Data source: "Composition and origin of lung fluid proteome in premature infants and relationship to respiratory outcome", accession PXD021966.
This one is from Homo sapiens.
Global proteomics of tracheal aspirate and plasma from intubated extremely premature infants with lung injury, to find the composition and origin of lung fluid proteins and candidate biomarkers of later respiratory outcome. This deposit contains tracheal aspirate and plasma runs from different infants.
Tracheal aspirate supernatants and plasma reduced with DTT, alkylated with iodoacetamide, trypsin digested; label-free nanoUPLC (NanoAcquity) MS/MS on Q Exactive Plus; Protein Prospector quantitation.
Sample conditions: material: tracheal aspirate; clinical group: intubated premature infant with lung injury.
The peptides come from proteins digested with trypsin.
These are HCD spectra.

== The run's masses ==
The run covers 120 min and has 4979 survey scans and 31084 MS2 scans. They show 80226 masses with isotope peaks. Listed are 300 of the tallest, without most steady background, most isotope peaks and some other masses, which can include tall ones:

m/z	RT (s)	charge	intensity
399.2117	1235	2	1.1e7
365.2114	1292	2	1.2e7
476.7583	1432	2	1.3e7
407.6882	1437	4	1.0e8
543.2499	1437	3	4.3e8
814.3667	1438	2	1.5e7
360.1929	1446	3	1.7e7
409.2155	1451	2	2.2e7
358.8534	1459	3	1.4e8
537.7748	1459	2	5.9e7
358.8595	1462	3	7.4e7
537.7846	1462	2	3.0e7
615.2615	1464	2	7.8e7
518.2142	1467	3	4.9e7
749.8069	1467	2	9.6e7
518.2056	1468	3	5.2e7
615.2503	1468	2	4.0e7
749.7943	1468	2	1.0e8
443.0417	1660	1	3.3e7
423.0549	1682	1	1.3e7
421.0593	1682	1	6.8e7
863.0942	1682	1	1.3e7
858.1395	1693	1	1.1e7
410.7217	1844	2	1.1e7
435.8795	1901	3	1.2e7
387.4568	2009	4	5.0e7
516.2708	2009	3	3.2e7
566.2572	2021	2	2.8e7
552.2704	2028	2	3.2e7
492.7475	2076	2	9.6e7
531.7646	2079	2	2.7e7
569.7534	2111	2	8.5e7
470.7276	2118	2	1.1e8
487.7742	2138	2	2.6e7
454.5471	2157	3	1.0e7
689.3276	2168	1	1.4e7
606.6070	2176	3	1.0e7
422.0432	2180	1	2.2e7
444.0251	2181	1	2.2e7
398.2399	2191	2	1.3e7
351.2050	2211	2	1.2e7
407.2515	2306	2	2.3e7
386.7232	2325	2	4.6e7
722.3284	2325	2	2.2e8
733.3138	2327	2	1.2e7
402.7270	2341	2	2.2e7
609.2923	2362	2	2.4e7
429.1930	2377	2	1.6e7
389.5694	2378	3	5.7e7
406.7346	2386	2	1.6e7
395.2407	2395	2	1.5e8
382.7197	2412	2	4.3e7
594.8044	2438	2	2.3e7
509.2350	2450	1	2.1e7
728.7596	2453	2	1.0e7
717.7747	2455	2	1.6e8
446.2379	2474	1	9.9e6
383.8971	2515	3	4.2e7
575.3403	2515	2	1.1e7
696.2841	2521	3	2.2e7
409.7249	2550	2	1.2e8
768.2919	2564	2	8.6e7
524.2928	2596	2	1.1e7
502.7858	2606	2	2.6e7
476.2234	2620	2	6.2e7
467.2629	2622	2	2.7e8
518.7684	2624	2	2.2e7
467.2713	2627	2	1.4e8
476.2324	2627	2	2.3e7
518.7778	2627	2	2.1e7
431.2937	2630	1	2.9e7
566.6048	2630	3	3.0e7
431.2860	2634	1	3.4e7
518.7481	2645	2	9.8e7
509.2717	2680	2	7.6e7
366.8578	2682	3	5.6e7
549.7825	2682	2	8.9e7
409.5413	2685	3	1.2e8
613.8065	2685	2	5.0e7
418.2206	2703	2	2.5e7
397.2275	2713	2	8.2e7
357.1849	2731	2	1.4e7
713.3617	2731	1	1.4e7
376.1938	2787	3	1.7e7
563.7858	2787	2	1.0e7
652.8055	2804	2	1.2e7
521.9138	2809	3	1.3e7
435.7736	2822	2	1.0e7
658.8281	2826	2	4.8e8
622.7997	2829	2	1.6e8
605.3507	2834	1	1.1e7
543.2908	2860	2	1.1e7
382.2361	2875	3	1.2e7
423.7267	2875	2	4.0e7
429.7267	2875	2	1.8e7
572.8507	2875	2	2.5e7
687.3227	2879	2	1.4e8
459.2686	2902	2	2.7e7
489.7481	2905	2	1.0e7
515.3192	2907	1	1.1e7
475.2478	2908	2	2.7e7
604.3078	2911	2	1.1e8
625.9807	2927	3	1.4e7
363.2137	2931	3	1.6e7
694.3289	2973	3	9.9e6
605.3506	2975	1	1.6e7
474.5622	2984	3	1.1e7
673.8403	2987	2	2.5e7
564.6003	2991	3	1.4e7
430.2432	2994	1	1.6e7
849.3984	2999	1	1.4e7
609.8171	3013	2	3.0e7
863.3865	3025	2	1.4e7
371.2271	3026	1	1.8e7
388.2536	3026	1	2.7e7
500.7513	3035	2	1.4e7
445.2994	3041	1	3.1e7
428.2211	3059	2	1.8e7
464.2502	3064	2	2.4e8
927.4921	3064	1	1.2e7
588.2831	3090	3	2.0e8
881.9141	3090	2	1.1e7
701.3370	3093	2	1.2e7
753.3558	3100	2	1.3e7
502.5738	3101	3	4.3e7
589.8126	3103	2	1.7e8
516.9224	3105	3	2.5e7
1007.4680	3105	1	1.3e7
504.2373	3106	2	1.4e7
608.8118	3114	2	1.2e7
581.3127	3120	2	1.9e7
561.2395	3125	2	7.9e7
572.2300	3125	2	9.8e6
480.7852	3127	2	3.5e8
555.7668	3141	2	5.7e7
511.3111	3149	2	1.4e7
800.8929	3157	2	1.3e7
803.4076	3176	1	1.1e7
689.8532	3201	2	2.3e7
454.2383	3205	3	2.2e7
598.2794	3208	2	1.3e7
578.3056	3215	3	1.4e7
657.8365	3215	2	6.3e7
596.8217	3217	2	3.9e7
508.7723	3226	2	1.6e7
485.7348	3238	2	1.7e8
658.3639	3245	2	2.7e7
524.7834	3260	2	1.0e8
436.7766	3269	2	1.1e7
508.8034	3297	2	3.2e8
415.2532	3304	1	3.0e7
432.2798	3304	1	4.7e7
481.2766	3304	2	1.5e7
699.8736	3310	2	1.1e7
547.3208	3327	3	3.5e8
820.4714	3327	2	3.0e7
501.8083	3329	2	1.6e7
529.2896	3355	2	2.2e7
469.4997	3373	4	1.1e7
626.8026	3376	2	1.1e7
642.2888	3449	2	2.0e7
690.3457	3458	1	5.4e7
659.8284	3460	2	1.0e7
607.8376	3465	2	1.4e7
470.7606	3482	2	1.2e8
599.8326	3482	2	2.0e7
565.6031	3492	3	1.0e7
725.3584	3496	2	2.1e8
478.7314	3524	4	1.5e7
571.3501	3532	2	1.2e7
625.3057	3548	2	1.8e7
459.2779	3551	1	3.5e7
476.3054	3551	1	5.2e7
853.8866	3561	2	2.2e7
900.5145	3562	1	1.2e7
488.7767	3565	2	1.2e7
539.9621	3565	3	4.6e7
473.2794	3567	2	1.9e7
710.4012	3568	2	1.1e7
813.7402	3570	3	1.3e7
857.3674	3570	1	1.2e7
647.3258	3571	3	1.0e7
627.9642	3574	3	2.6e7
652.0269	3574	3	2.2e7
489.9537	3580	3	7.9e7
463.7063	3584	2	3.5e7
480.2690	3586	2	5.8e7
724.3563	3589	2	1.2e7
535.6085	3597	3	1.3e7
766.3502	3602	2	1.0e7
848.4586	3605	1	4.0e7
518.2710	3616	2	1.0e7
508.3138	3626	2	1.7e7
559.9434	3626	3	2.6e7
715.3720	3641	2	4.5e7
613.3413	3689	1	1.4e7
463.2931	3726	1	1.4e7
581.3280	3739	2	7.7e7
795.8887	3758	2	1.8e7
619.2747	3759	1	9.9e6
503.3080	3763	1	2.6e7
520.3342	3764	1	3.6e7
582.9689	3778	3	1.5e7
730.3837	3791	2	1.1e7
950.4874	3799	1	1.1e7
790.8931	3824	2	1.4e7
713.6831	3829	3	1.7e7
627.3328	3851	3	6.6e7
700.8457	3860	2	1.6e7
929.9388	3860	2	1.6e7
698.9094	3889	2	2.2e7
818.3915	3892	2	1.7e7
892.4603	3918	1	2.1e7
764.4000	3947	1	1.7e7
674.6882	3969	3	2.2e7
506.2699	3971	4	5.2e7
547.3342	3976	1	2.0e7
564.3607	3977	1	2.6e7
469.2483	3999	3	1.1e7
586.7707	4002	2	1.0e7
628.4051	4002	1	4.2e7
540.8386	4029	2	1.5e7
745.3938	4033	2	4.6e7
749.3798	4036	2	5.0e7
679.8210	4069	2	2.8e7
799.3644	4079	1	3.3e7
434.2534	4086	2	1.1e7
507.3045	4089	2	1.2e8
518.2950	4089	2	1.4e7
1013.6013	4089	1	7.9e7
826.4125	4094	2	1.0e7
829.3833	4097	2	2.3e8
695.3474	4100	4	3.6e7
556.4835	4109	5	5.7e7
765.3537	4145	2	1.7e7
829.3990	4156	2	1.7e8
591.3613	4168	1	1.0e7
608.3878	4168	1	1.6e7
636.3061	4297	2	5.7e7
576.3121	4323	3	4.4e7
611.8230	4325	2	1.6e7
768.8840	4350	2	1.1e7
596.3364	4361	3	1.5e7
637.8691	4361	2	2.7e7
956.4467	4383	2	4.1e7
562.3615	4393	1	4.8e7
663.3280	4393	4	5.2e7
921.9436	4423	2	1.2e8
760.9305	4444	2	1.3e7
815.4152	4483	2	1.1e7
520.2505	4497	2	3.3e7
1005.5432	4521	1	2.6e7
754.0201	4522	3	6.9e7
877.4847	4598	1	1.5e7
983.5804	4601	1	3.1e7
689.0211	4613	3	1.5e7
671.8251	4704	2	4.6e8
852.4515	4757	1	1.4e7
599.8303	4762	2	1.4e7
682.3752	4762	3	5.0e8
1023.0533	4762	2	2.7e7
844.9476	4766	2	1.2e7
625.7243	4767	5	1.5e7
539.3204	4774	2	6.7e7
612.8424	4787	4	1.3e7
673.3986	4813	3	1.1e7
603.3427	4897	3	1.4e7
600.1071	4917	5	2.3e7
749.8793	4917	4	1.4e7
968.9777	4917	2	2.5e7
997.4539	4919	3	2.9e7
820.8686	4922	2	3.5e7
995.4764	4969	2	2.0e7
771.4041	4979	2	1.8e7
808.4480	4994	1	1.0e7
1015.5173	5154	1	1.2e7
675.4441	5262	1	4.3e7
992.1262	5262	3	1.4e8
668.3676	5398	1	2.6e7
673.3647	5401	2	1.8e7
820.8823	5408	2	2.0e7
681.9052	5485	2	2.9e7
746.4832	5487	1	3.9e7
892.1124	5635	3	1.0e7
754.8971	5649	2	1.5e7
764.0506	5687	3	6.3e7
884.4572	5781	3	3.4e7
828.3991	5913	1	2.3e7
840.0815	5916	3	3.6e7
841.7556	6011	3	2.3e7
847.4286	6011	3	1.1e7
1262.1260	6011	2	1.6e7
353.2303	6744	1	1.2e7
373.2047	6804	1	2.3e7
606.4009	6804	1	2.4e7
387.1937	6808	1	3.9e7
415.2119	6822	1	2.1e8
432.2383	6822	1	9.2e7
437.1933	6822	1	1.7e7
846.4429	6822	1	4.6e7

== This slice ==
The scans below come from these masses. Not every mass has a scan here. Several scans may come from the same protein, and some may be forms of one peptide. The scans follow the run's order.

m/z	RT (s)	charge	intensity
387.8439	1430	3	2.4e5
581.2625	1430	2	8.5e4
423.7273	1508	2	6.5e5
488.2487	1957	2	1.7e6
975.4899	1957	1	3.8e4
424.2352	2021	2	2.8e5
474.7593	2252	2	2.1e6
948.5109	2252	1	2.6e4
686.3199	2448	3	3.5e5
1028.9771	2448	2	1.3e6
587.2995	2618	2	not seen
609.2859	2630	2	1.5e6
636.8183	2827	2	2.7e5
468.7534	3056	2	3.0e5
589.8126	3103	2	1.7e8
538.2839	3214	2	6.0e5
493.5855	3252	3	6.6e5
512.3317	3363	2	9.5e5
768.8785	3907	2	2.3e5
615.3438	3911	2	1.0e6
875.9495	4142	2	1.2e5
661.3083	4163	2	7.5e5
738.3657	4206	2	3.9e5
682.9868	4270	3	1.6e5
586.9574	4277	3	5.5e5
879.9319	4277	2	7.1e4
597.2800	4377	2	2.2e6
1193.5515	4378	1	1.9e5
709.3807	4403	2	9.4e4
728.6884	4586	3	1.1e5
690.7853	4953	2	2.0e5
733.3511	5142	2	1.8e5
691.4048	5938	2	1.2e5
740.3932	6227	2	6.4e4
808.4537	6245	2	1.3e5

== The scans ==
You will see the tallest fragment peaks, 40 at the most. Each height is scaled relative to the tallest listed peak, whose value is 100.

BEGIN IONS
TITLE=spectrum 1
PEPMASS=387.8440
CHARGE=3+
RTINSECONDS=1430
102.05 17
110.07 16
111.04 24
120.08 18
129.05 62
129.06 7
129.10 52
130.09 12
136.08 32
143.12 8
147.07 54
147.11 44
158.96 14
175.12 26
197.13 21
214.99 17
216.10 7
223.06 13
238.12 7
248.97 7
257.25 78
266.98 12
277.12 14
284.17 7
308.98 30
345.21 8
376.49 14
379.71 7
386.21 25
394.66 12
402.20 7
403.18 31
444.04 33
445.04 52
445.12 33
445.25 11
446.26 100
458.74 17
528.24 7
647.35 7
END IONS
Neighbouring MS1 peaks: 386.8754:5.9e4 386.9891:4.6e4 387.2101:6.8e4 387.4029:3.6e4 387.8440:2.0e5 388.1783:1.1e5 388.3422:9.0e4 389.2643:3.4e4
Ion assignments: 102.05 -> imm. E, 110.07 -> imm. H, 129.10 -> y_1-H2O, 130.09 -> y_1-NH3, 136.08 -> imm. Y, 147.11 -> y_1, 216.10 -> a_2, 284.17 -> y_2, 394.66 -> y_6-NH3^2, 403.18 -> y_6^2, 528.24 -> y_4
Match: NEINYEDHK
Estimated probability: 75%
Runners-up: -

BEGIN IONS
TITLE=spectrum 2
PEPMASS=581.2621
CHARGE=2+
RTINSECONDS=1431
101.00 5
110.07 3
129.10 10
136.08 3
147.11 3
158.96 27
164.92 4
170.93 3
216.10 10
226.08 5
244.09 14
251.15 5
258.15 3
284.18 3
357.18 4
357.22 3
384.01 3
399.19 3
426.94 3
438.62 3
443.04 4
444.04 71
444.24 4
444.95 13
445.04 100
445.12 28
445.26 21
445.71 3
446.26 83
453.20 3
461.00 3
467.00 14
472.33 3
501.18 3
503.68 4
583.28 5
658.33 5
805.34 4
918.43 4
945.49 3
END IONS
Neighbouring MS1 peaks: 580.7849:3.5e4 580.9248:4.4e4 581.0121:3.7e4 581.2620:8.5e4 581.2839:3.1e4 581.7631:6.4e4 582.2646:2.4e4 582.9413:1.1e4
Ion assignments: 110.07 -> imm. H, 129.10 -> y_1-H2O, 136.08 -> imm. Y, 147.11 -> y_1, 216.10 -> a_2, 226.08 -> b_2-H2O, 244.09 -> b_2, 284.18 -> y_2, 357.18 -> b_3, 399.19 -> y_3, 453.20 -> b_4-H2O, 805.34 -> y_6, 918.43 -> y_7
Match: NEINYEDHK
Estimated probability: 75%
Runners-up: -

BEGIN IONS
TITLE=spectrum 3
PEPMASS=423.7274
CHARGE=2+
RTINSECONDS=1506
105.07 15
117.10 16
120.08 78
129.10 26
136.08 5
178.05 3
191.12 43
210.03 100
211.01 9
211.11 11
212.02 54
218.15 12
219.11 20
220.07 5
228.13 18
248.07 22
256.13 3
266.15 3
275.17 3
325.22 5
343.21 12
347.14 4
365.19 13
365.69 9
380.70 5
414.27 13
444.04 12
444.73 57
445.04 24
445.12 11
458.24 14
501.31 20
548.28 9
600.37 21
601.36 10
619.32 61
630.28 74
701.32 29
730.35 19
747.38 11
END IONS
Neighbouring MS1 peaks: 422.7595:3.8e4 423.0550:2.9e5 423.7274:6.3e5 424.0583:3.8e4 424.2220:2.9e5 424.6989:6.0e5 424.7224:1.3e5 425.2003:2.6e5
Ion assignments: 129.10 -> y_1-H2O, 211.11 -> b_2-NH3, 228.13 -> b_2, 275.17 -> y_2, 365.19 -> y_6-H2O^2, 365.69 -> y_6-NH3^2, 548.28 -> y_4, 619.32 -> y_5, 730.35 -> y_6-NH3, 747.38 -> y_6
Match: VQASWQK
Estimated probability: 95%
Runners-up: -

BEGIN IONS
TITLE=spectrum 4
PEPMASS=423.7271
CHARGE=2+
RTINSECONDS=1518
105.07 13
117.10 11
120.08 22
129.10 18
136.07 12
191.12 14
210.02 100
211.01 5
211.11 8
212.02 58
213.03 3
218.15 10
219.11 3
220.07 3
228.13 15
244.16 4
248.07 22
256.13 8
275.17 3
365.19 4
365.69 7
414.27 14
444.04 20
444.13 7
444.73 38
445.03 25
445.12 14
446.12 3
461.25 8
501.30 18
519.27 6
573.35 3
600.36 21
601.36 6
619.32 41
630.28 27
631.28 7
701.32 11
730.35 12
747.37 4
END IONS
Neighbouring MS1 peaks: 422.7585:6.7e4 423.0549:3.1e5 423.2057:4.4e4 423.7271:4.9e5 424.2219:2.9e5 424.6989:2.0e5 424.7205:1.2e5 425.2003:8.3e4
The same precursor as scan 3 and at about the same time. Recurring here: scan 3's b_2, y_2, y_5 and y_6.
Ion assignments: 129.10 -> y_1-H2O, 211.11 -> b_2-NH3, 228.13 -> b_2, 275.17 -> y_2, 365.19 -> y_6-H2O^2, 461.25 -> y_3, 619.32 -> y_5, 730.35 -> y_6-NH3, 747.37 -> y_6
Match: VQASWQK
Estimated probability: 95%
Runners-up: -

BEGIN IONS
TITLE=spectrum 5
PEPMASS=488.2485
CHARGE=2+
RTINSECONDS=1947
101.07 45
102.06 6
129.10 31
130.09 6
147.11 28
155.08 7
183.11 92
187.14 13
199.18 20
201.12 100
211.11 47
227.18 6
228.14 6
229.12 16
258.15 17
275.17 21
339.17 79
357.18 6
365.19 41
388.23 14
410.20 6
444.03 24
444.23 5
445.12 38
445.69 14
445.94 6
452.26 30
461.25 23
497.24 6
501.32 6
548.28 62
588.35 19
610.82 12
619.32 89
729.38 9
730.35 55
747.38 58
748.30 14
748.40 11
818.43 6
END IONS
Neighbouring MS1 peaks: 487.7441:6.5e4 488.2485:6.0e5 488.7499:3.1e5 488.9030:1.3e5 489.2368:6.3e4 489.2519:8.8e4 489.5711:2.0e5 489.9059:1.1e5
Against scan 3, this peptide measures about 129.04 Da heavier. Shared peaks include that scan's y_2, y_4, y_5 and y_6. Moved by the same mass: that scan's b_2 to 357.18 (b_3 here).
Ion assignments: 101.07 -> imm. Q, 102.06 -> a_1, 129.10 -> y_1-H2O, 130.09 -> y_1-NH3, 147.11 -> y_1, 201.12 -> a_2, 211.11 -> b_2-H2O, 228.14 -> VQ internal, 229.12 -> b_2, 258.15 -> y_2-NH3, 275.17 -> y_2, 339.17 -> b_3-H2O, 357.18 -> b_3, 365.19 -> y_6-H2O^2, 410.20 -> b_4-H2O, 444.23 -> y_3-NH3, 461.25 -> y_3, 497.24 -> b_5-H2O, 548.28 -> y_4, 619.32 -> y_5, 729.38 -> y_6-H2O, 730.35 -> y_6-NH3, 747.38 -> y_6
Match: EVQASWQK
Estimated probability: 99%
Runners-up: -

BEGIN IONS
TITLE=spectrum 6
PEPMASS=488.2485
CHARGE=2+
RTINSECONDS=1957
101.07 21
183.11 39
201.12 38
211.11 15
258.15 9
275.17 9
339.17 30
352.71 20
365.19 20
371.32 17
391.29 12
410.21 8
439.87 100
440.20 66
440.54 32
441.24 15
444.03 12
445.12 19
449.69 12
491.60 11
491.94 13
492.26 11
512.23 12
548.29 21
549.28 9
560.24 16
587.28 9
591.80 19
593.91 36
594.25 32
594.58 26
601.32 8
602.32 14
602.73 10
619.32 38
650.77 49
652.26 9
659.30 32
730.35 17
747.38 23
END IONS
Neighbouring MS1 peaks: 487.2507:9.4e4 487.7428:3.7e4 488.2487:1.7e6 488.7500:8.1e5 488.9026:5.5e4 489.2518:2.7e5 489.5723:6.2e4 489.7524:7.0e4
The same precursor as scan 5 and at about the same time. Shared peaks include that scan's y_2, y_4, y_5 and y_6.
Ion assignments: 101.07 -> imm. Q, 201.12 -> a_2, 211.11 -> b_2-H2O, 258.15 -> y_2-NH3, 275.17 -> y_2, 339.17 -> b_3-H2O, 365.19 -> y_6-H2O^2, 410.21 -> b_4-H2O, 548.29 -> y_4, 619.32 -> y_5, 730.35 -> y_6-NH3, 747.38 -> y_6
Match: EVQASWQK
Estimated probability: 99%
Runners-up: -

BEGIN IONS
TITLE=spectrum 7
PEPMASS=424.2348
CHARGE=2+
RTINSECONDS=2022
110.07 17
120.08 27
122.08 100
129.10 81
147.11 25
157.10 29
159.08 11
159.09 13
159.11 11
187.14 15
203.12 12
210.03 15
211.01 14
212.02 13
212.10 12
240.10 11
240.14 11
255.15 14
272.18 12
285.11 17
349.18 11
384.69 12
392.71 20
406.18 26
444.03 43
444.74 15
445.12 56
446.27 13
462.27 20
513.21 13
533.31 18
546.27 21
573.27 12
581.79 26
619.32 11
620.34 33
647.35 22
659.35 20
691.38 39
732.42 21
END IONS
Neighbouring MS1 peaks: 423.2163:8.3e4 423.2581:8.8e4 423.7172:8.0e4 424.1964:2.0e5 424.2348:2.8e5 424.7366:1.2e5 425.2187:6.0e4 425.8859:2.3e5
Ion assignments: 129.10 -> a_2, 157.10 -> b_2, 349.18 -> y_3, 462.27 -> y_4, 533.31 -> y_5, 620.34 -> y_6, 691.38 -> y_7
Match: GVASALSSR
Estimated probability: 99%
Runners-up: -

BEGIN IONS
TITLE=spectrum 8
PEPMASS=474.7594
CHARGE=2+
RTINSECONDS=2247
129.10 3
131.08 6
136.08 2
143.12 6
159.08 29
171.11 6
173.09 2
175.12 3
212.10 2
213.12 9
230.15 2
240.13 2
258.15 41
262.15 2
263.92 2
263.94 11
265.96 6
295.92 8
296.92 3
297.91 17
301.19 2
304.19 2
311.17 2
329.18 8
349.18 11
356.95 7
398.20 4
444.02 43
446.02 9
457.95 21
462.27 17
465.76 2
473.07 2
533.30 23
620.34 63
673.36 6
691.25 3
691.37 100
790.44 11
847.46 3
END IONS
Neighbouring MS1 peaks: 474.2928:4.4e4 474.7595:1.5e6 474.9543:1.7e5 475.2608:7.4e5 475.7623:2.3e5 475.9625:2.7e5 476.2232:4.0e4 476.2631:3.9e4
Against scan 7, this peptide measures about 101.05 Da heavier. The peaks in common include scan 7's y_3, y_4, y_5, y_6 and y_7. Moved by the same mass: that scan's b_2 to 258.15 (b_3 here).
Ion assignments: 131.08 -> a_2, 143.12 -> VA-CO internal, 159.08 -> b_2, 171.11 -> VA internal, 175.12 -> y_1, 230.15 -> a_3, 240.13 -> b_3-H2O, 258.15 -> b_3, 262.15 -> y_2, 301.19 -> a_4, 311.17 -> b_4-H2O, 329.18 -> b_4, 349.18 -> y_3, 398.20 -> b_5-H2O, 462.27 -> y_4, 465.76 -> precursor-H2O^2, 533.30 -> y_5, 620.34 -> y_6, 673.36 -> y_7-H2O, 691.37 -> y_7, 790.44 -> y_8, 847.46 -> y_9
Match: TGVASALSSR
Estimated probability: 99%
Runners-up: -

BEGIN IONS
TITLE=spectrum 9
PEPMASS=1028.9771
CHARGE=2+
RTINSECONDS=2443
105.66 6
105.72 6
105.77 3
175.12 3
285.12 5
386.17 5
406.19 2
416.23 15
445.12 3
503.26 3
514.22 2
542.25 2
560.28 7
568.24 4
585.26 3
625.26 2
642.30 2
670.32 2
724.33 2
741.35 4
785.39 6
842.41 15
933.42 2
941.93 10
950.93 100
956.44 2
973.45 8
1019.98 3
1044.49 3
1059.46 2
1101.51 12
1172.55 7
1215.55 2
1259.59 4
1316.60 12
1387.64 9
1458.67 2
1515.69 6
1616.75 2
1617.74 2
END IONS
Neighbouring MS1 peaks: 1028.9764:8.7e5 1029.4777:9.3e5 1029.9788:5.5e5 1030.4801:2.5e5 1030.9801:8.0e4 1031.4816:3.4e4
Ion assignments: 175.12 -> y_1, 560.28 -> y_6, 785.39 -> y_9, 842.41 -> y_10, 933.42 -> b_19-NH3^2, 941.93 -> b_19^2, 950.93 -> y_19^2, 1019.98 -> precursor-H2O^2, 1101.51 -> b_9, 1215.55 -> b_10
Match: REQSQKPC[Carbamidomethyl]SNGGPAAAGEGR
Estimated probability: 90%
Runners-up: -

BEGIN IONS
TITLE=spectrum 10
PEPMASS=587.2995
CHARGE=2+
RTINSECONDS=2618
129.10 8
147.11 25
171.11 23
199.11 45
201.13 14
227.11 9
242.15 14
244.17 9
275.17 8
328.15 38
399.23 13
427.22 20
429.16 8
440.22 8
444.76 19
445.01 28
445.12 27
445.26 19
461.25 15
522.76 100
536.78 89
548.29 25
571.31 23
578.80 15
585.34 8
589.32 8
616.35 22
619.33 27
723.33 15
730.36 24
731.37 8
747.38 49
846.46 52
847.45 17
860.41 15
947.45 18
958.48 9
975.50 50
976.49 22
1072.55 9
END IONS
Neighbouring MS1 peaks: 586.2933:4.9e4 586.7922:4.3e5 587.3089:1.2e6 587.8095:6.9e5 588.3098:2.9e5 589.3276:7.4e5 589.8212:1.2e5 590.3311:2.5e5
Relative to scan 5, this peptide measures about 198.10 Da heavier. Shared peaks include scan 5's y_1, y_2, y_3, y_4, y_5 and y_6. Shifted by that mass: scan 5's b_2 to 427.22 (b_4 here).
Ion assignments: 129.10 -> y_1-H2O, 147.11 -> y_1, 171.11 -> a_2, 199.11 -> b_2, 227.11 -> PE internal, 275.17 -> y_2, 328.15 -> b_3, 399.23 -> a_4, 427.22 -> b_4, 461.25 -> y_3, 536.78 -> y_9^2, 548.29 -> y_4, 578.80 -> precursor-NH3^2, 619.33 -> y_5, 730.36 -> y_6-NH3, 747.38 -> y_6, 846.46 -> y_7, 958.48 -> y_8-NH3, 975.50 -> y_8, 1072.55 -> y_9
Match: TPEVQASWQK
Estimated probability: 99%
Runners-up: -

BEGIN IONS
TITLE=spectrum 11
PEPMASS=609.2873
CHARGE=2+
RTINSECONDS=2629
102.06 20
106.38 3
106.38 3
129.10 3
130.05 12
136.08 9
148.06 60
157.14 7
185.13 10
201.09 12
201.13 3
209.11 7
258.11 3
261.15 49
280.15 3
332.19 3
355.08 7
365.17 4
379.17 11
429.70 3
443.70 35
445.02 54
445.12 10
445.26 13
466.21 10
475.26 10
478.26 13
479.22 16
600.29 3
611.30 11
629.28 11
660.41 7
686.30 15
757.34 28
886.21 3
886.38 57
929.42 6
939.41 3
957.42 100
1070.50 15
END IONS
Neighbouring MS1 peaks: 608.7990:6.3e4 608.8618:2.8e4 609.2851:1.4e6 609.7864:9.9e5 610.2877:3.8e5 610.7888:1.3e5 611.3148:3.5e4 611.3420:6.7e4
Ion assignments: 130.05 -> y_1-H2O, 148.06 -> y_1, 261.15 -> y_2, 332.19 -> y_3, 629.28 -> b_6, 757.34 -> b_7, 886.38 -> b_8, 929.42 -> a_9, 939.41 -> b_9-H2O, 957.42 -> b_9, 1070.50 -> b_10
Match: VQSEGQQEALE
Estimated probability: 65%
Runners-up: -

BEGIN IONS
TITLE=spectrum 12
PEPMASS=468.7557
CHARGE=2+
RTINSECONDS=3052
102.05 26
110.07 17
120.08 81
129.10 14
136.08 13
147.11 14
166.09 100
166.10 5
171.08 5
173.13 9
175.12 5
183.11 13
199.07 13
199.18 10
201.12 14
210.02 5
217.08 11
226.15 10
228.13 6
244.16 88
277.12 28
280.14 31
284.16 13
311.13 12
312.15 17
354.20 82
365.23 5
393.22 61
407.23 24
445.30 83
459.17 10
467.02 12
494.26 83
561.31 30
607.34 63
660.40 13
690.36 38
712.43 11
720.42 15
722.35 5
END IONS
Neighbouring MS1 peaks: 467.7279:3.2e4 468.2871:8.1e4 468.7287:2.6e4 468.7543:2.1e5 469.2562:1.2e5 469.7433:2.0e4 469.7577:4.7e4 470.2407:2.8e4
Ion assignments: 102.05 -> a_1, 129.10 -> y_1-H2O, 136.08 -> imm. Y, 147.11 -> y_1, 199.07 -> b_2-H2O, 217.08 -> b_2, 226.15 -> y_2-H2O, 244.16 -> y_2, 312.15 -> b_3-H2O, 407.23 -> y_3, 494.26 -> y_4, 607.34 -> y_5, 720.42 -> y_6
Match: ESILSYPK
Estimated probability: 99%
Runners-up: -

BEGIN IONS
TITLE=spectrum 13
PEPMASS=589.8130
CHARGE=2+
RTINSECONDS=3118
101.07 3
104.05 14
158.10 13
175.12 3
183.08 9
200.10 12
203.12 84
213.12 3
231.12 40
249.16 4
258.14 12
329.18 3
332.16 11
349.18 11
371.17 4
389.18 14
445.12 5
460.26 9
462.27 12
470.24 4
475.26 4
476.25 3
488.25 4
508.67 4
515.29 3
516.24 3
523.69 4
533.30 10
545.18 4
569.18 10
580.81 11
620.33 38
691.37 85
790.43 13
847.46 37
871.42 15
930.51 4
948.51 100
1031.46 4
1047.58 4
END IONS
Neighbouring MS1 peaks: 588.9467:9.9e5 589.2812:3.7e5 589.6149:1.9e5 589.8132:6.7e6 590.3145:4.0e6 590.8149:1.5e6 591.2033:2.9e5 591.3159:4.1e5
Compared with scan 8, this peptide measures about 230.11 Da heavier. Shared peaks include scan 8's y_1, y_3, y_4, y_5, y_6, y_7 and y_9. Moved by the same mass: scan 8's b_2 to 389.18 (b_4 here), b_3 to 488.25 (b_5 here).
Ion assignments: 104.05 -> imm. M, 175.12 -> y_1, 203.12 -> a_2, 231.12 -> b_2, 258.14 -> VTG internal, 329.18 -> TGVA internal, 332.16 -> b_3, 349.18 -> y_3, 371.17 -> b_4-H2O, 389.18 -> b_4, 460.26 -> a_5, 462.27 -> y_4, 470.24 -> b_5-H2O, 488.25 -> b_5, 515.29 -> y_5-H2O, 533.30 -> y_5, 580.81 -> precursor-H2O^2, 620.33 -> y_6, 691.37 -> y_7, 847.46 -> y_9, 930.51 -> y_10-H2O, 948.51 -> y_10, 1047.58 -> y_11
Match: MVTGVASALSSR
Estimated probability: 99%
Runners-up: -

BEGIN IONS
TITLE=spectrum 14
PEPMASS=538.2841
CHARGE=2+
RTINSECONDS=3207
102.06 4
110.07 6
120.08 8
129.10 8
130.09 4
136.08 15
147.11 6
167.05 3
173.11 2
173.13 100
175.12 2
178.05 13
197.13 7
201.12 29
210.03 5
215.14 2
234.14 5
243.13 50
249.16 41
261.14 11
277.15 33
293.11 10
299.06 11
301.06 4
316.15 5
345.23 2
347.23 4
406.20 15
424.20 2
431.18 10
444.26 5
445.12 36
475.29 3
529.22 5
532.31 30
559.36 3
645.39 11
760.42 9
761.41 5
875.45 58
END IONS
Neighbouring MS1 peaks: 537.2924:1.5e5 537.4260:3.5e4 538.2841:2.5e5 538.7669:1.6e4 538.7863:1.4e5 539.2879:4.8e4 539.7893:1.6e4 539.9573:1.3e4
Ion assignments: 129.10 -> y_1-H2O, 130.09 -> y_1-NH3, 147.11 -> y_1, 173.13 -> a_2, 201.12 -> b_2, 234.14 -> y_2, 316.15 -> b_3, 347.23 -> y_3, 431.18 -> b_4, 475.29 -> y_5, 532.31 -> y_6, 645.39 -> y_7, 760.42 -> y_8, 875.45 -> y_9
Match: SIDDIGGALSK
Estimated probability: 99%
Runners-up: -

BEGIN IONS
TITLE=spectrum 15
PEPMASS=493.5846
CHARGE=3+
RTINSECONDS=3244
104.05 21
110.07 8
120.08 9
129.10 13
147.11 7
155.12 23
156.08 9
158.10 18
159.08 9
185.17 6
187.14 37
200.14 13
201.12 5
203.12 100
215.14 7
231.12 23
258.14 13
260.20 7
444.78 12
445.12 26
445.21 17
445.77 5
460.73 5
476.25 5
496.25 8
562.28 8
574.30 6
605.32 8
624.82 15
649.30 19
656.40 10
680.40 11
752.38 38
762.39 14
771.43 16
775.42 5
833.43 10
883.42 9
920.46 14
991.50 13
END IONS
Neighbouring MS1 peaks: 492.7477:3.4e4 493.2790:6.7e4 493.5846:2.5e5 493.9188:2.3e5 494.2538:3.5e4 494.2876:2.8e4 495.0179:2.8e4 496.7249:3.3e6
Against scan 13, the neutral mass is about 300.12 Da heavier. Recurring here: that scan's b_2. Moved by the same mass: that scan's y_3 to 649.30 (y_5 here), y_4 to 762.39 (y_6 here), y_5 to 833.43 (y_7 here), y_6 to 920.46 (y_8 here), y_7 to 991.50 (y_9 here).
Ion assignments: 104.05 -> imm. M, 110.07 -> imm. H, 156.08 -> y_1, 159.08 -> TG internal, 201.12 -> VT internal, 203.12 -> a_2, 231.12 -> b_2, 258.14 -> VTG internal, 460.73 -> y_8^2, 496.25 -> y_9^2, 562.28 -> y_4, 574.30 -> y_11^2, 624.82 -> y_12^2, 649.30 -> y_5, 762.39 -> y_6, 833.43 -> y_7, 920.46 -> y_8, 991.50 -> y_9
Match: MVTGVASALSSRYH
Estimated probability: 99%
Runners-up: -

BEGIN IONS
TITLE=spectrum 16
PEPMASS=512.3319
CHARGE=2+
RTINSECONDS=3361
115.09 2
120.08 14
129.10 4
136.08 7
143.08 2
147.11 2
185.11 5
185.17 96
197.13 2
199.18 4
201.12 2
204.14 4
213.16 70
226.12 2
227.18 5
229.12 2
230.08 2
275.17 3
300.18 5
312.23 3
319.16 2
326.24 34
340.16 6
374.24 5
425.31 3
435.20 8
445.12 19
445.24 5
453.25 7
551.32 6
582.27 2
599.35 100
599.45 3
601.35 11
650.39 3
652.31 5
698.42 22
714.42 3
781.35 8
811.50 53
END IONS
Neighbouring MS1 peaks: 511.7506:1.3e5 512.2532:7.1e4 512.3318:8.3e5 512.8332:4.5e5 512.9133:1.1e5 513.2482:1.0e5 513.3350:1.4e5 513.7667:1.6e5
Ion assignments: 129.10 -> y_1-H2O, 147.11 -> y_1, 185.17 -> a_2, 197.13 -> VP internal, 199.18 -> IL-CO internal, 213.16 -> b_2, 226.12 -> PQ internal, 227.18 -> IL internal, 300.18 -> y_5^2, 326.24 -> b_3, 340.16 -> PQN internal, 374.24 -> y_3, 425.31 -> b_4, 453.25 -> PQNL internal, 599.35 -> y_5, 698.42 -> y_6, 811.50 -> y_7
Match: VILVPQNLK
Estimated probability: 99%
Runners-up: -

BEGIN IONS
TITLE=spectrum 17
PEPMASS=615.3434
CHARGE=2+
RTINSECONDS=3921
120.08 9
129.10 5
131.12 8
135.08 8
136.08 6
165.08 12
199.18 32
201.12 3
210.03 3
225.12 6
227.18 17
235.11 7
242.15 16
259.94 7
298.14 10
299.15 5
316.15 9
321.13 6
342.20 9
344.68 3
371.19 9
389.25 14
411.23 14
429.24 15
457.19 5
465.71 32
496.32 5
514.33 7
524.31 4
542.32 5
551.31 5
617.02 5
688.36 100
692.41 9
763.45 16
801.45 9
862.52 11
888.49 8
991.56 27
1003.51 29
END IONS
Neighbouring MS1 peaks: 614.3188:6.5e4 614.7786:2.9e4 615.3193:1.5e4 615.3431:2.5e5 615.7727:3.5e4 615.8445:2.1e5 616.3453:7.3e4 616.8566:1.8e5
Ion assignments: 199.18 -> a_2, 201.12 -> SL internal, 227.18 -> b_2, 298.14 -> LDS-H2O internal, 316.15 -> LDS internal, 342.20 -> b_3, 344.68 -> y_6^2, 389.25 -> y_3, 411.23 -> b_4-H2O, 429.24 -> b_4, 514.33 -> a_5, 524.31 -> b_5-H2O, 542.32 -> b_5, 688.36 -> y_6, 801.45 -> y_7, 888.49 -> y_8, 1003.51 -> y_9
Match: LLDSLPSDTRL
Estimated probability: 99%
Runners-up: -

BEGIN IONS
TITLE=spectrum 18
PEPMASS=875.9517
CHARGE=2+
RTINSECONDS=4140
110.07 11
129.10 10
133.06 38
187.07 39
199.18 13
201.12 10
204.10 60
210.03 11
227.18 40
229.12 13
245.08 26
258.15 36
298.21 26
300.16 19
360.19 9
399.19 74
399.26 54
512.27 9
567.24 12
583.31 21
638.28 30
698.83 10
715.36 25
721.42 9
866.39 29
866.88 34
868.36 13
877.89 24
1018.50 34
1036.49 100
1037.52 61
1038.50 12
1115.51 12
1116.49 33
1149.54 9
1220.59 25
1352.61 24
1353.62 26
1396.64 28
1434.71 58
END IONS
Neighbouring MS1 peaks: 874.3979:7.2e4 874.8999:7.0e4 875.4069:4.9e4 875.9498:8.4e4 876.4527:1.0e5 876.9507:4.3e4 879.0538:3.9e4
Ion assignments: 133.06 -> y_1, 187.07 -> y_2-NH3, 199.18 -> a_2, 201.12 -> DI-CO internal, 204.10 -> y_2, 227.18 -> b_2, 229.12 -> DI internal, 245.08 -> ED internal, 298.21 -> b_3, 300.16 -> y_3-NH3, 399.19 -> PSVD internal, 399.26 -> b_4, 512.27 -> PSVDI internal, 567.24 -> PPQED internal, 638.28 -> PPQEDA internal, 715.36 -> y_7, 721.42 -> b_7, 1018.50 -> b_10-H2O, 1220.59 -> b_12, 1352.61 -> y_13, 1353.62 -> y_13 iso1, 1434.71 -> b_14
Match: ILATPPQEDAPSVDIAN
Estimated probability: 99%
Runners-up: -

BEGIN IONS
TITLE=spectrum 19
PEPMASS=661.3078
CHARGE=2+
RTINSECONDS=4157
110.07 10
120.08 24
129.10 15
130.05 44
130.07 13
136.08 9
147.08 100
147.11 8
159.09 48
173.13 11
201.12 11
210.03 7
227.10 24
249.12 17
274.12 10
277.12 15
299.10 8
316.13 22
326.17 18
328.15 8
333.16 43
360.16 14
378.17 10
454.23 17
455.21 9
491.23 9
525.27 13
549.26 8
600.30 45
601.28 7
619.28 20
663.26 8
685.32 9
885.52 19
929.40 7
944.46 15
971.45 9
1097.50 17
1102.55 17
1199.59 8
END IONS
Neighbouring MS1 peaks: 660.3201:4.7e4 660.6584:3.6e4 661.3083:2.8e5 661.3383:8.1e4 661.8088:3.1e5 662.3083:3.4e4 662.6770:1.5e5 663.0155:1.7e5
Ion assignments: 120.08 -> imm. F, 130.05 -> y_1-NH3, 147.08 -> y_1, 159.09 -> imm. W, 227.10 -> PE internal, 249.12 -> a_2, 274.12 -> SW internal, 277.12 -> b_2, 316.13 -> y_2-NH3, 326.17 -> PEV internal, 328.15 -> TPE internal, 333.16 -> y_2, 360.16 -> b_3-H2O, 378.17 -> b_3, 454.23 -> PEVQ internal, 491.23 -> y_4, 525.27 -> PEVQA internal, 619.28 -> y_5, 685.32 -> b_6-H2O, 944.46 -> y_8, 971.45 -> b_9-H2O
Match: EFTPEVQASWQ
Estimated probability: 99%
Runners-up: -

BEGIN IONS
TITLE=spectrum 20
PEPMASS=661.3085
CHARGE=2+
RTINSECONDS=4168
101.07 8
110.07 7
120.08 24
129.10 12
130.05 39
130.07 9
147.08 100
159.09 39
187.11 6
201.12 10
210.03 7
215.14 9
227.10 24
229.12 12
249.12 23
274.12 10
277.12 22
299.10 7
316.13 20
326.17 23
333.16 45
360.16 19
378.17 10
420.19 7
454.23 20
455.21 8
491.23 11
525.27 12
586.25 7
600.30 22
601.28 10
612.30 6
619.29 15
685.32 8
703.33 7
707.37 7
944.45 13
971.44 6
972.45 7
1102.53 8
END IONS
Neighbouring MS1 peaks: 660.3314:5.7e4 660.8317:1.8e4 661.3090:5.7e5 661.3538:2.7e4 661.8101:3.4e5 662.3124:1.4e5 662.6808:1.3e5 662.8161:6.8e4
Same precursor as scan 19 and at about the same time. Shared peaks include that scan's b_2, b_3, y_1, y_2, y_4, y_5 and y_8.
Ion assignments: 101.07 -> imm. Q, 120.08 -> imm. F, 130.05 -> y_1-NH3, 147.08 -> y_1, 159.09 -> imm. W, 201.12 -> EV-CO internal, 227.10 -> PE internal, 229.12 -> EV internal, 249.12 -> a_2, 274.12 -> SW internal, 277.12 -> b_2, 316.13 -> y_2-NH3, 326.17 -> PEV internal, 333.16 -> y_2, 360.16 -> b_3-H2O, 378.17 -> b_3, 420.19 -> y_3, 454.23 -> PEVQ internal, 491.23 -> y_4, 525.27 -> PEVQA internal, 586.25 -> b_5-H2O, 601.28 -> y_5-H2O, 612.30 -> PEVQAS internal, 619.29 -> y_5, 685.32 -> b_6-H2O, 703.33 -> b_6, 944.45 -> y_8, 971.44 -> b_9-H2O, 972.45 -> b_9-H2O iso1
Match: EFTPEVQASWQ
Estimated probability: 99%
Runners-up: -

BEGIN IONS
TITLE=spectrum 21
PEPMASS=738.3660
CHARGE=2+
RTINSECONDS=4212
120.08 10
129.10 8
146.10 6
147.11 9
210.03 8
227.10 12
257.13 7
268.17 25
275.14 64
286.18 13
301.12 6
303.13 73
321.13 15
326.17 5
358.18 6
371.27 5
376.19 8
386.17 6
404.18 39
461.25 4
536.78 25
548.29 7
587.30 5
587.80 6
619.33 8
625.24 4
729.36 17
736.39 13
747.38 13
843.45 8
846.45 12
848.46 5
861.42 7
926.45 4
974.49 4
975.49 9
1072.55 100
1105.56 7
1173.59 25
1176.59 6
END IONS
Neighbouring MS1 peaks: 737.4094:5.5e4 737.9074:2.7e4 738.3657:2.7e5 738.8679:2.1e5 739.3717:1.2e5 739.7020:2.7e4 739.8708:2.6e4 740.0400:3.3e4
Compared with scan 10, this peptide measures about 302.13 Da heavier. Shared peaks include scan 10's y_3, y_4, y_5, y_6, y_7, y_8, y_9 and y_9^2.
Ion assignments: 120.08 -> imm. F, 129.10 -> y_1-H2O, 147.11 -> y_1, 227.10 -> PE internal, 275.14 -> a_2, 303.13 -> b_2, 326.17 -> PEV internal, 376.19 -> a_3, 386.17 -> b_3-H2O, 404.18 -> b_3, 461.25 -> y_3, 536.78 -> y_9^2, 548.29 -> y_4, 587.30 -> y_10^2, 587.80 -> y_10^2 iso1, 619.33 -> y_5, 729.36 -> precursor-H2O^2, 747.38 -> y_6, 846.45 -> y_7, 975.49 -> y_8, 1072.55 -> y_9, 1173.59 -> y_10
Match: [Delta:H(2)C(2)]-EFTPEVQASWQK
Estimated probability: 85%
Runners-up: -

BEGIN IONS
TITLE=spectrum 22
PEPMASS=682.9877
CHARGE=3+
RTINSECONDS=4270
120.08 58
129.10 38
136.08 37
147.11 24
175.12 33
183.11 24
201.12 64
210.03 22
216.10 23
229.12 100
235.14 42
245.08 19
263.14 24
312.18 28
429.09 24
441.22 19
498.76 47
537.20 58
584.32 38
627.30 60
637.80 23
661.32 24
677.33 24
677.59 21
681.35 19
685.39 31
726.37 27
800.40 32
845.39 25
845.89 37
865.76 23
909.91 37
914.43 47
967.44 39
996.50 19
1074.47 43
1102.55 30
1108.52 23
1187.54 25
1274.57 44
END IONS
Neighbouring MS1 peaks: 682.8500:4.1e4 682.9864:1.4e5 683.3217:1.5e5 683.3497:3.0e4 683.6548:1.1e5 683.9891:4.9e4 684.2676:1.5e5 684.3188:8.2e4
Ion assignments: 175.12 -> y_1, 201.12 -> a_2, 216.10 -> SQ internal, 229.12 -> b_2, 245.08 -> DE internal, 312.18 -> y_2, 441.22 -> y_3, 627.30 -> y_4, 637.80 -> y_10^2, 726.37 -> y_5, 845.39 -> y_14^2, 845.89 -> y_14^2 iso1, 909.91 -> y_15^2, 914.43 -> y_7, 967.44 -> y_16^2, 1074.47 -> y_8, 1187.54 -> y_9, 1274.57 -> y_10
Match: IDESQSLSLC[Carbamidomethyl]GMVWEHR
Estimated probability: 99%
Runners-up: -

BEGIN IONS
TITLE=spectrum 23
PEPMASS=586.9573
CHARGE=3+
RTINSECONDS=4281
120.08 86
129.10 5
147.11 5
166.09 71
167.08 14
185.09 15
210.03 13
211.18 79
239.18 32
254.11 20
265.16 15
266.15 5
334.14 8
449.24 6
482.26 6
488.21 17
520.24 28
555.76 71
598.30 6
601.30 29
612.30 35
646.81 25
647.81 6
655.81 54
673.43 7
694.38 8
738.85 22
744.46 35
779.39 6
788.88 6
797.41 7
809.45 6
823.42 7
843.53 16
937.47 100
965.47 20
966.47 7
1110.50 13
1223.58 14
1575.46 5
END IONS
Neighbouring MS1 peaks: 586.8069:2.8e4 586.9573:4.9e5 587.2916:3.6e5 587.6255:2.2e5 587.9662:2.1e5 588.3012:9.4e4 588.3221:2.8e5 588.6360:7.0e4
Ion assignments: 120.08 -> imm. F, 166.09 -> y_1, 167.08 -> SP-H2O internal, 185.09 -> SP internal, 265.16 -> y_2, 449.24 -> y_4, 520.24 -> b_8^2, 555.76 -> b_9^2, 612.30 -> b_10^2, 646.81 -> b_11-H2O^2, 655.81 -> b_11^2, 738.85 -> b_13-H2O^2, 788.88 -> b_14-NH3^2, 1110.50 -> b_9, 1223.58 -> b_10
Match: HRLEDMEQALSPSVF
Estimated probability: 85%
Runners-up: -

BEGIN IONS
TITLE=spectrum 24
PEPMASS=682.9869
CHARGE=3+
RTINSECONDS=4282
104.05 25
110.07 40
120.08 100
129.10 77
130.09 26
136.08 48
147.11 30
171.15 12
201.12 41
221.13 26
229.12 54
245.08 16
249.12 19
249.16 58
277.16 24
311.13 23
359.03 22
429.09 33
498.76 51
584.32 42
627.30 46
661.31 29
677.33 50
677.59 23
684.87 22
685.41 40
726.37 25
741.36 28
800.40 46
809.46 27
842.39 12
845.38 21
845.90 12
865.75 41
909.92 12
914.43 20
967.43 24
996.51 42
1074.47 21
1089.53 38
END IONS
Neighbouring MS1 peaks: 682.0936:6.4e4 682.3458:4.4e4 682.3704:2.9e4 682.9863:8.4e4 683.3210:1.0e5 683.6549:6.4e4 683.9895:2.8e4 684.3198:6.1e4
Same precursor as scan 22 and at about the same time. Recurring here: that scan's b_2, y_4, y_5, y_7, y_8, y_15^2 and y_16^2.
Ion assignments: 104.05 -> imm. M, 110.07 -> imm. H, 201.12 -> a_2, 229.12 -> b_2, 627.30 -> y_4, 726.37 -> y_5, 842.39 -> b_8-H2O, 909.92 -> y_15^2, 914.43 -> y_7, 967.43 -> y_16^2, 1074.47 -> y_8
Match: IDESQSLSLC[Carbamidomethyl]GMVWEHR
Estimated probability: 90%
Runners-up: -

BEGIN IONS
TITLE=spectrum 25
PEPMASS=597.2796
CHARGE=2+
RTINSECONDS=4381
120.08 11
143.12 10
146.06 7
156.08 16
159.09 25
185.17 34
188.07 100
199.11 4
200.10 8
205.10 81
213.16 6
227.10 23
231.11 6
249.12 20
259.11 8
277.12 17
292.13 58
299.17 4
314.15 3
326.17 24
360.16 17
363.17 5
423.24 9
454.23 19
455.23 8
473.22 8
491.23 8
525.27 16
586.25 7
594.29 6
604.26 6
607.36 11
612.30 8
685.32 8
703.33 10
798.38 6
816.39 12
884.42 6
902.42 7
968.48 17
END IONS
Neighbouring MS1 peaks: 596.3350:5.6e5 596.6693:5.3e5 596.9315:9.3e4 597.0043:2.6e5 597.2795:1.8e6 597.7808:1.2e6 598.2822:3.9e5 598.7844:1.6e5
Against scan 19, this peptide measures about 128.06 Da lighter. Recurring here: scan 19's b_2. Shifted by that mass: that scan's y_2 to 205.10 (y_1 here), y_4 to 363.17 (y_3 here), y_5 to 491.23 (y_4 here), y_8 to 816.39 (y_7 here).
Ion assignments: 120.08 -> imm. F, 159.09 -> imm. W, 199.11 -> TP internal, 200.10 -> QA internal, 205.10 -> y_1, 227.10 -> PE internal, 249.12 -> a_2, 259.11 -> b_2-H2O, 277.12 -> b_2, 292.13 -> y_2, 299.17 -> VQA internal, 326.17 -> PEV internal, 360.16 -> b_3-H2O, 363.17 -> y_3, 454.23 -> PEVQ internal, 473.22 -> y_4-H2O, 491.23 -> y_4, 525.27 -> PEVQA internal, 586.25 -> b_5-H2O, 604.26 -> b_5, 612.30 -> PEVQAS internal, 685.32 -> b_6-H2O, 703.33 -> b_6, 798.38 -> y_7-H2O, 816.39 -> y_7, 884.42 -> b_8-H2O, 902.42 -> b_8
Match: EFTPEVQASW
Estimated probability: 99%
Runners-up: -

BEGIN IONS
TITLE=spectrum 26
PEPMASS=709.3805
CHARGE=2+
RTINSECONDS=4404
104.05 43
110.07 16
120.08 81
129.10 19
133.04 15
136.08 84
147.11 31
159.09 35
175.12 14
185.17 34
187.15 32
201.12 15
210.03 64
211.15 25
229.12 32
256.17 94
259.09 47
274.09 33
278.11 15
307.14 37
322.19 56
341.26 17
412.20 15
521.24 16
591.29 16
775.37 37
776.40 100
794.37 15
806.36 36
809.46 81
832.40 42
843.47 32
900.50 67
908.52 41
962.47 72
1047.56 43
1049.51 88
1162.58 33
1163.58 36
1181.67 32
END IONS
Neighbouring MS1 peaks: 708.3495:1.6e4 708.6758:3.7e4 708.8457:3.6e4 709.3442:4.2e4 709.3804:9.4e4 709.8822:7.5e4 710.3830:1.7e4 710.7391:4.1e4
Ion assignments: 129.10 -> a_2, 133.04 -> imm. C(cam), 147.11 -> y_1, 159.09 -> imm. W, 256.17 -> b_3, 307.14 -> y_2, 521.24 -> y_4, 776.40 -> y_7, 962.47 -> y_8, 1049.51 -> y_9, 1162.58 -> y_10, 1163.58 -> y_10 iso1
Match: VGVISWGVVDVC[Carbamidomethyl]K
Estimated probability: 99%
Runners-up: -

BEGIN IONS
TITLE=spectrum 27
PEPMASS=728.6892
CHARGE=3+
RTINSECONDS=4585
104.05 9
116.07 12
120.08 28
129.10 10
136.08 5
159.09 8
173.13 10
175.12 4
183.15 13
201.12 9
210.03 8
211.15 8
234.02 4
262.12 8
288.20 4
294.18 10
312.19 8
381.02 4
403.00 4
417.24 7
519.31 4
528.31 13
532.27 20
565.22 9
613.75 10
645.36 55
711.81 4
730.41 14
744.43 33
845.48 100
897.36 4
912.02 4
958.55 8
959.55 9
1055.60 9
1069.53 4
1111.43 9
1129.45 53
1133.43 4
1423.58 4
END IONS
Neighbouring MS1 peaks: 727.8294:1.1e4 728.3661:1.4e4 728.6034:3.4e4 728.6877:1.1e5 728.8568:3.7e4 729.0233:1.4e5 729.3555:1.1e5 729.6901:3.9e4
Ion assignments: 104.05 -> imm. M, 173.13 -> TV-CO internal, 175.12 -> y_1, 183.15 -> PI-CO internal, 201.12 -> TV internal, 211.15 -> PI internal, 288.20 -> y_2, 294.18 -> PIT-H2O internal, 312.19 -> PIT internal, 417.24 -> y_3, 519.31 -> y_9-H2O^2, 528.31 -> y_9^2, 532.27 -> y_4, 565.22 -> b_11^2, 613.75 -> b_12^2, 645.36 -> y_5, 711.81 -> b_14-H2O^2, 744.43 -> y_6, 845.48 -> y_7, 958.55 -> y_8, 959.55 -> y_8 iso1, 1055.60 -> y_9, 1111.43 -> b_11-H2O, 1129.45 -> b_11
Match: MTDGLHNMGGDPITVIDEIR
Estimated probability: 90%
Runners-up: -

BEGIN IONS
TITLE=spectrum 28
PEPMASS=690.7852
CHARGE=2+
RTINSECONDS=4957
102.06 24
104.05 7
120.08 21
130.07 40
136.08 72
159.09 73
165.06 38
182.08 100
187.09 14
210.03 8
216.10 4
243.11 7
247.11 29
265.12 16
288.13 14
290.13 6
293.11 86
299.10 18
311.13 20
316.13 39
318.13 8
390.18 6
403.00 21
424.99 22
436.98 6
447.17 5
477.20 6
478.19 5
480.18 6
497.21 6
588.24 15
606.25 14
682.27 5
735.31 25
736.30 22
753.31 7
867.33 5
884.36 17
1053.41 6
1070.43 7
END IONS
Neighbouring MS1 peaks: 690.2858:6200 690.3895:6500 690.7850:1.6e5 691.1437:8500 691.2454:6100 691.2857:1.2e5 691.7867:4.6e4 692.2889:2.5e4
Ion assignments: 102.06 -> a_1, 104.05 -> imm. M, 120.08 -> imm. F, 136.08 -> imm. Y, 159.09 -> imm. W, 182.08 -> y_1, 243.11 -> NQ internal, 265.12 -> a_2, 288.13 -> WE-CO internal, 290.13 -> MW-CO internal, 293.11 -> b_2, 311.13 -> y_2, 316.13 -> WE internal, 318.13 -> MW internal, 390.18 -> NQF internal, 447.17 -> MWE internal, 478.19 -> b_4, 497.21 -> y_3, 588.24 -> b_5-H2O, 606.25 -> b_5, 682.27 -> precursor-NH3^2, 735.31 -> b_6-H2O, 736.30 -> b_6-NH3, 867.33 -> b_7-NH3, 884.36 -> b_7, 1053.41 -> b_8-NH3, 1070.43 -> b_8
Match: EYANQFMWEY
Estimated probability: 99%
Runners-up: -

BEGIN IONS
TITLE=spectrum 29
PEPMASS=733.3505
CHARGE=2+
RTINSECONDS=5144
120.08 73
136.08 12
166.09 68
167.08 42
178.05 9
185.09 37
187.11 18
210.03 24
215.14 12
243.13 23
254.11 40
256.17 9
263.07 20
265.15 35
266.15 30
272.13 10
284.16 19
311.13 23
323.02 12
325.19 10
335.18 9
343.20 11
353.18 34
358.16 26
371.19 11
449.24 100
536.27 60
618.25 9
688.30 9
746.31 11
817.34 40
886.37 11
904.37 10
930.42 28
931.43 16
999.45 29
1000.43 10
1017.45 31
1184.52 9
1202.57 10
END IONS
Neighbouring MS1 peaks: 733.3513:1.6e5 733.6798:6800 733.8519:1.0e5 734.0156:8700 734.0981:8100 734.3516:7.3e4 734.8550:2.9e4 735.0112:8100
Relative to scan 23, this peptide measures about 293.16 Da lighter. Shared peaks include that scan's y_1, y_2 and y_4. Moved by the same mass: that scan's b_9 to 817.34 (b_7 here), b_10 to 930.42 (b_8 here).
Ion assignments: 120.08 -> imm. F, 166.09 -> y_1, 167.08 -> SP-H2O internal, 185.09 -> SP internal, 187.11 -> SV internal, 215.14 -> a_2, 243.13 -> b_2, 254.11 -> SPS-H2O internal, 265.15 -> y_2, 266.15 -> PSV-H2O internal, 272.13 -> SPS internal, 284.16 -> PSV internal, 358.16 -> b_3, 371.19 -> SPSV internal, 449.24 -> y_4, 536.27 -> y_5, 618.25 -> b_5, 746.31 -> b_6, 817.34 -> b_7, 930.42 -> b_8, 999.45 -> b_9-H2O, 1000.43 -> b_9-NH3, 1017.45 -> b_9, 1184.52 -> b_11-NH3
Match: LEDMEQALSPSVF
Estimated probability: 99%
Runners-up: -

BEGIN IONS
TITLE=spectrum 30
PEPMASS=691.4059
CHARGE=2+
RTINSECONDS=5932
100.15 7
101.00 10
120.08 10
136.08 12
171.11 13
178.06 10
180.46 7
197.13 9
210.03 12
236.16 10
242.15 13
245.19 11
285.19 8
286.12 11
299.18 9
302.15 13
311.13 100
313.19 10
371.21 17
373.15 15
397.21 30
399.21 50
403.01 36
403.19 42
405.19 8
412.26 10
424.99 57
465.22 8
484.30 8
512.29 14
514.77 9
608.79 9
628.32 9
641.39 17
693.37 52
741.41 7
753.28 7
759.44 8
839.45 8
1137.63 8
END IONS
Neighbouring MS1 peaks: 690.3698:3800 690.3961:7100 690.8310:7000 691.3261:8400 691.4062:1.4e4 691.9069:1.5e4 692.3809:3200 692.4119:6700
Ion assignments: 171.11 -> b_2, 242.15 -> b_3, 245.19 -> y_2, 285.19 -> a_4, 313.19 -> b_4, 412.26 -> b_5, 641.39 -> y_6, 741.41 -> b_8, 1137.63 -> b_12
Match: GIAAVTDIPLGEII
Estimated probability: 85%
Runners-up: -

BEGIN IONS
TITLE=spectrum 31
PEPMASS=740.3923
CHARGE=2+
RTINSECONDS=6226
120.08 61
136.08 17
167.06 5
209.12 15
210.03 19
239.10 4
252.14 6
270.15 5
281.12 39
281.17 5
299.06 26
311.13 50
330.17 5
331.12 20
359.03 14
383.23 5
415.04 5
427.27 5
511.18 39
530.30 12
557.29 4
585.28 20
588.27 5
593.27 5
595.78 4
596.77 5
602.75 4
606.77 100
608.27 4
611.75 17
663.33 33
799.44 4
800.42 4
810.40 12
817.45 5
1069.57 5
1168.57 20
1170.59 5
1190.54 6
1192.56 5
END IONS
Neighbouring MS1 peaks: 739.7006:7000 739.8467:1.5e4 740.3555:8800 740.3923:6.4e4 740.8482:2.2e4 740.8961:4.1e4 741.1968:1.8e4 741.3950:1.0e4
Ion assignments: 120.08 -> imm. F, 252.14 -> PAT-H2O internal, 270.15 -> PAT internal, 281.12 -> y_2, 330.17 -> b_3, 530.30 -> PATLF internal, 557.29 -> b_5, 663.33 -> y_6, 799.44 -> b_7-H2O, 800.42 -> b_7-NH3, 810.40 -> y_7, 817.45 -> b_7, 1069.57 -> b_10-NH3
Match: IDTINLFPATLFD
Estimated probability: 85%
Runners-up: -

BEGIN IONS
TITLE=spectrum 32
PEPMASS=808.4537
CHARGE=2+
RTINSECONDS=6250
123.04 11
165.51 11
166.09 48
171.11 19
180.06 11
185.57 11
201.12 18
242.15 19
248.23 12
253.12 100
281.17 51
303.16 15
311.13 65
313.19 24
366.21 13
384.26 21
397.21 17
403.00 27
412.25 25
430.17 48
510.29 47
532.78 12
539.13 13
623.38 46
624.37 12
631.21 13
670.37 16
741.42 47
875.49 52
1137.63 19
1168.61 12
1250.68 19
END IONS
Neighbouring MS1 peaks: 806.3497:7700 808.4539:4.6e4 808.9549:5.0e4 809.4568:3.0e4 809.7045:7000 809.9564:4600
Against scan 30, the neutral mass is about 234.10 Da heavier. Shared peaks include scan 30's b_2, b_3, b_4, b_5, b_8 and b_12. Shifted by that mass: scan 30's y_6 to 875.49 (y_8 here).
Ion assignments: 166.09 -> y_1, 171.11 -> b_2, 201.12 -> VT internal, 242.15 -> b_3, 253.12 -> y_2, 313.19 -> b_4, 366.21 -> y_3, 384.26 -> a_5, 397.21 -> PLGE internal, 412.25 -> b_5, 510.29 -> PLGEI internal, 623.38 -> PLGEII internal, 741.42 -> b_8, 875.49 -> y_8, 1137.63 -> b_12
Match: GIAAVTDIPLGEIISF
Estimated probability: 99%
Runners-up: -

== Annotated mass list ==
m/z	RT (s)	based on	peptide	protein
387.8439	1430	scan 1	NEINYEDHK (uncertain)	CFB, if the peptide is right
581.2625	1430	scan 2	NEINYEDHK (uncertain)	CFB, if the peptide is right
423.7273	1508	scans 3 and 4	VQASWQK	HBG2 (or a close relative)
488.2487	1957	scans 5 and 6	EVQASWQK	HBG2 (or a close relative)
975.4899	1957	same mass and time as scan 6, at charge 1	EVQASWQK	HBG2 (or a close relative)
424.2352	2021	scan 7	GVASALSSR	HBG2 (or a close relative)
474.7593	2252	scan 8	TGVASALSSR	HBG2 (or a close relative)
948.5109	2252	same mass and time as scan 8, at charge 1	TGVASALSSR	HBG2 (or a close relative)
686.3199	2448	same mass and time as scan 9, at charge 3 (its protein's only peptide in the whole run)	REQSQKPC[Carbamidomethyl]SNGGPAAAGEGR	ADORA2A-AS1 (rests on one peptide)
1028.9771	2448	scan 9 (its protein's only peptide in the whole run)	REQSQKPC[Carbamidomethyl]SNGGPAAAGEGR	ADORA2A-AS1 (rests on one peptide)
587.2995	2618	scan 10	TPEVQASWQK	HBG2 (or a close relative)
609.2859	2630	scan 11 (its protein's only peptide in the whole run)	VQSEGQQEALE (uncertain)	ABCA3, if the peptide is right (rests on one peptide)
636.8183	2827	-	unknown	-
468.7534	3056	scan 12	ESILSYPK	SERPING1
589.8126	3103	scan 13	MVTGVASALSSR	HBG2 (or a close relative)
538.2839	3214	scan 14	SIDDIGGALSK	HBZ (or a close relative)
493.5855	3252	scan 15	MVTGVASALSSRYH	HBG2 (or a close relative)
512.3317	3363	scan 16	VILVPQNLK	SERPING1
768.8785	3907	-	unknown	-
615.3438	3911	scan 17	LLDSLPSDTRL	SERPING1
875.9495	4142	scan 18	ILATPPQEDAPSVDIAN	TKT
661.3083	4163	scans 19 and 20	EFTPEVQASWQ	HBG2 (or a close relative)
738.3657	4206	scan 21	[Delta:H(2)C(2)]-EFTPEVQASWQK	HBG2 (or a close relative)
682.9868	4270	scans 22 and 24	IDESQSLSLC[Carbamidomethyl]GMVWEHR	CFB
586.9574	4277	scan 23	HRLEDMEQALSPSVF	SERPING1
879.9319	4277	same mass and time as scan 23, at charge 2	HRLEDMEQALSPSVF	SERPING1
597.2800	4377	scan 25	EFTPEVQASW	HBG2 (or a close relative)
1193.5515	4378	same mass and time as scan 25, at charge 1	EFTPEVQASW	HBG2 (or a close relative)
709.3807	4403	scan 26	VGVISWGVVDVC[Carbamidomethyl]K	CFB
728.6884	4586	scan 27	MTDGLHNMGGDPITVIDEIR	CFB
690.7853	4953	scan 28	EYANQFMWEY	GC
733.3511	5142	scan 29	LEDMEQALSPSVF	SERPING1
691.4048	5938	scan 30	GIAAVTDIPLGEII	ASAH1
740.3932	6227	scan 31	IDTINLFPATLFD	CP
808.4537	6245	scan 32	GIAAVTDIPLGEIISF	ASAH1

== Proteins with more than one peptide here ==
- Scans 3, 4, 5, 6, 7, 8, 10, 13, 15, 19, 20, 21 and 25: 10 peptides of Hemoglobin subunit gamma-2 (HBG2, P69892). These scans cover residues 122-147 of its 147 residues. 6 of the peptides could also come from a close relative.
- Scans 12, 16, 17, 23 and 29: 5 peptides of Plasma protease C1 inhibitor (SERPING1, P05155). These scans cover residues 194-201, 277-287 and 356-379 of its 500 residues.
- Scans 22, 24, 26 and 27: 3 peptides of Complement factor B (CFB, P00751). These scans cover residues 387-406, 469-485 and 714-726 of its 764 residues. Scans 1 and 2 may belong here too.
- Scans 30 and 32: 2 peptides of Acid ceramidase (ASAH1, Q13510). These scans cover residues 118-133 of its 395 residues.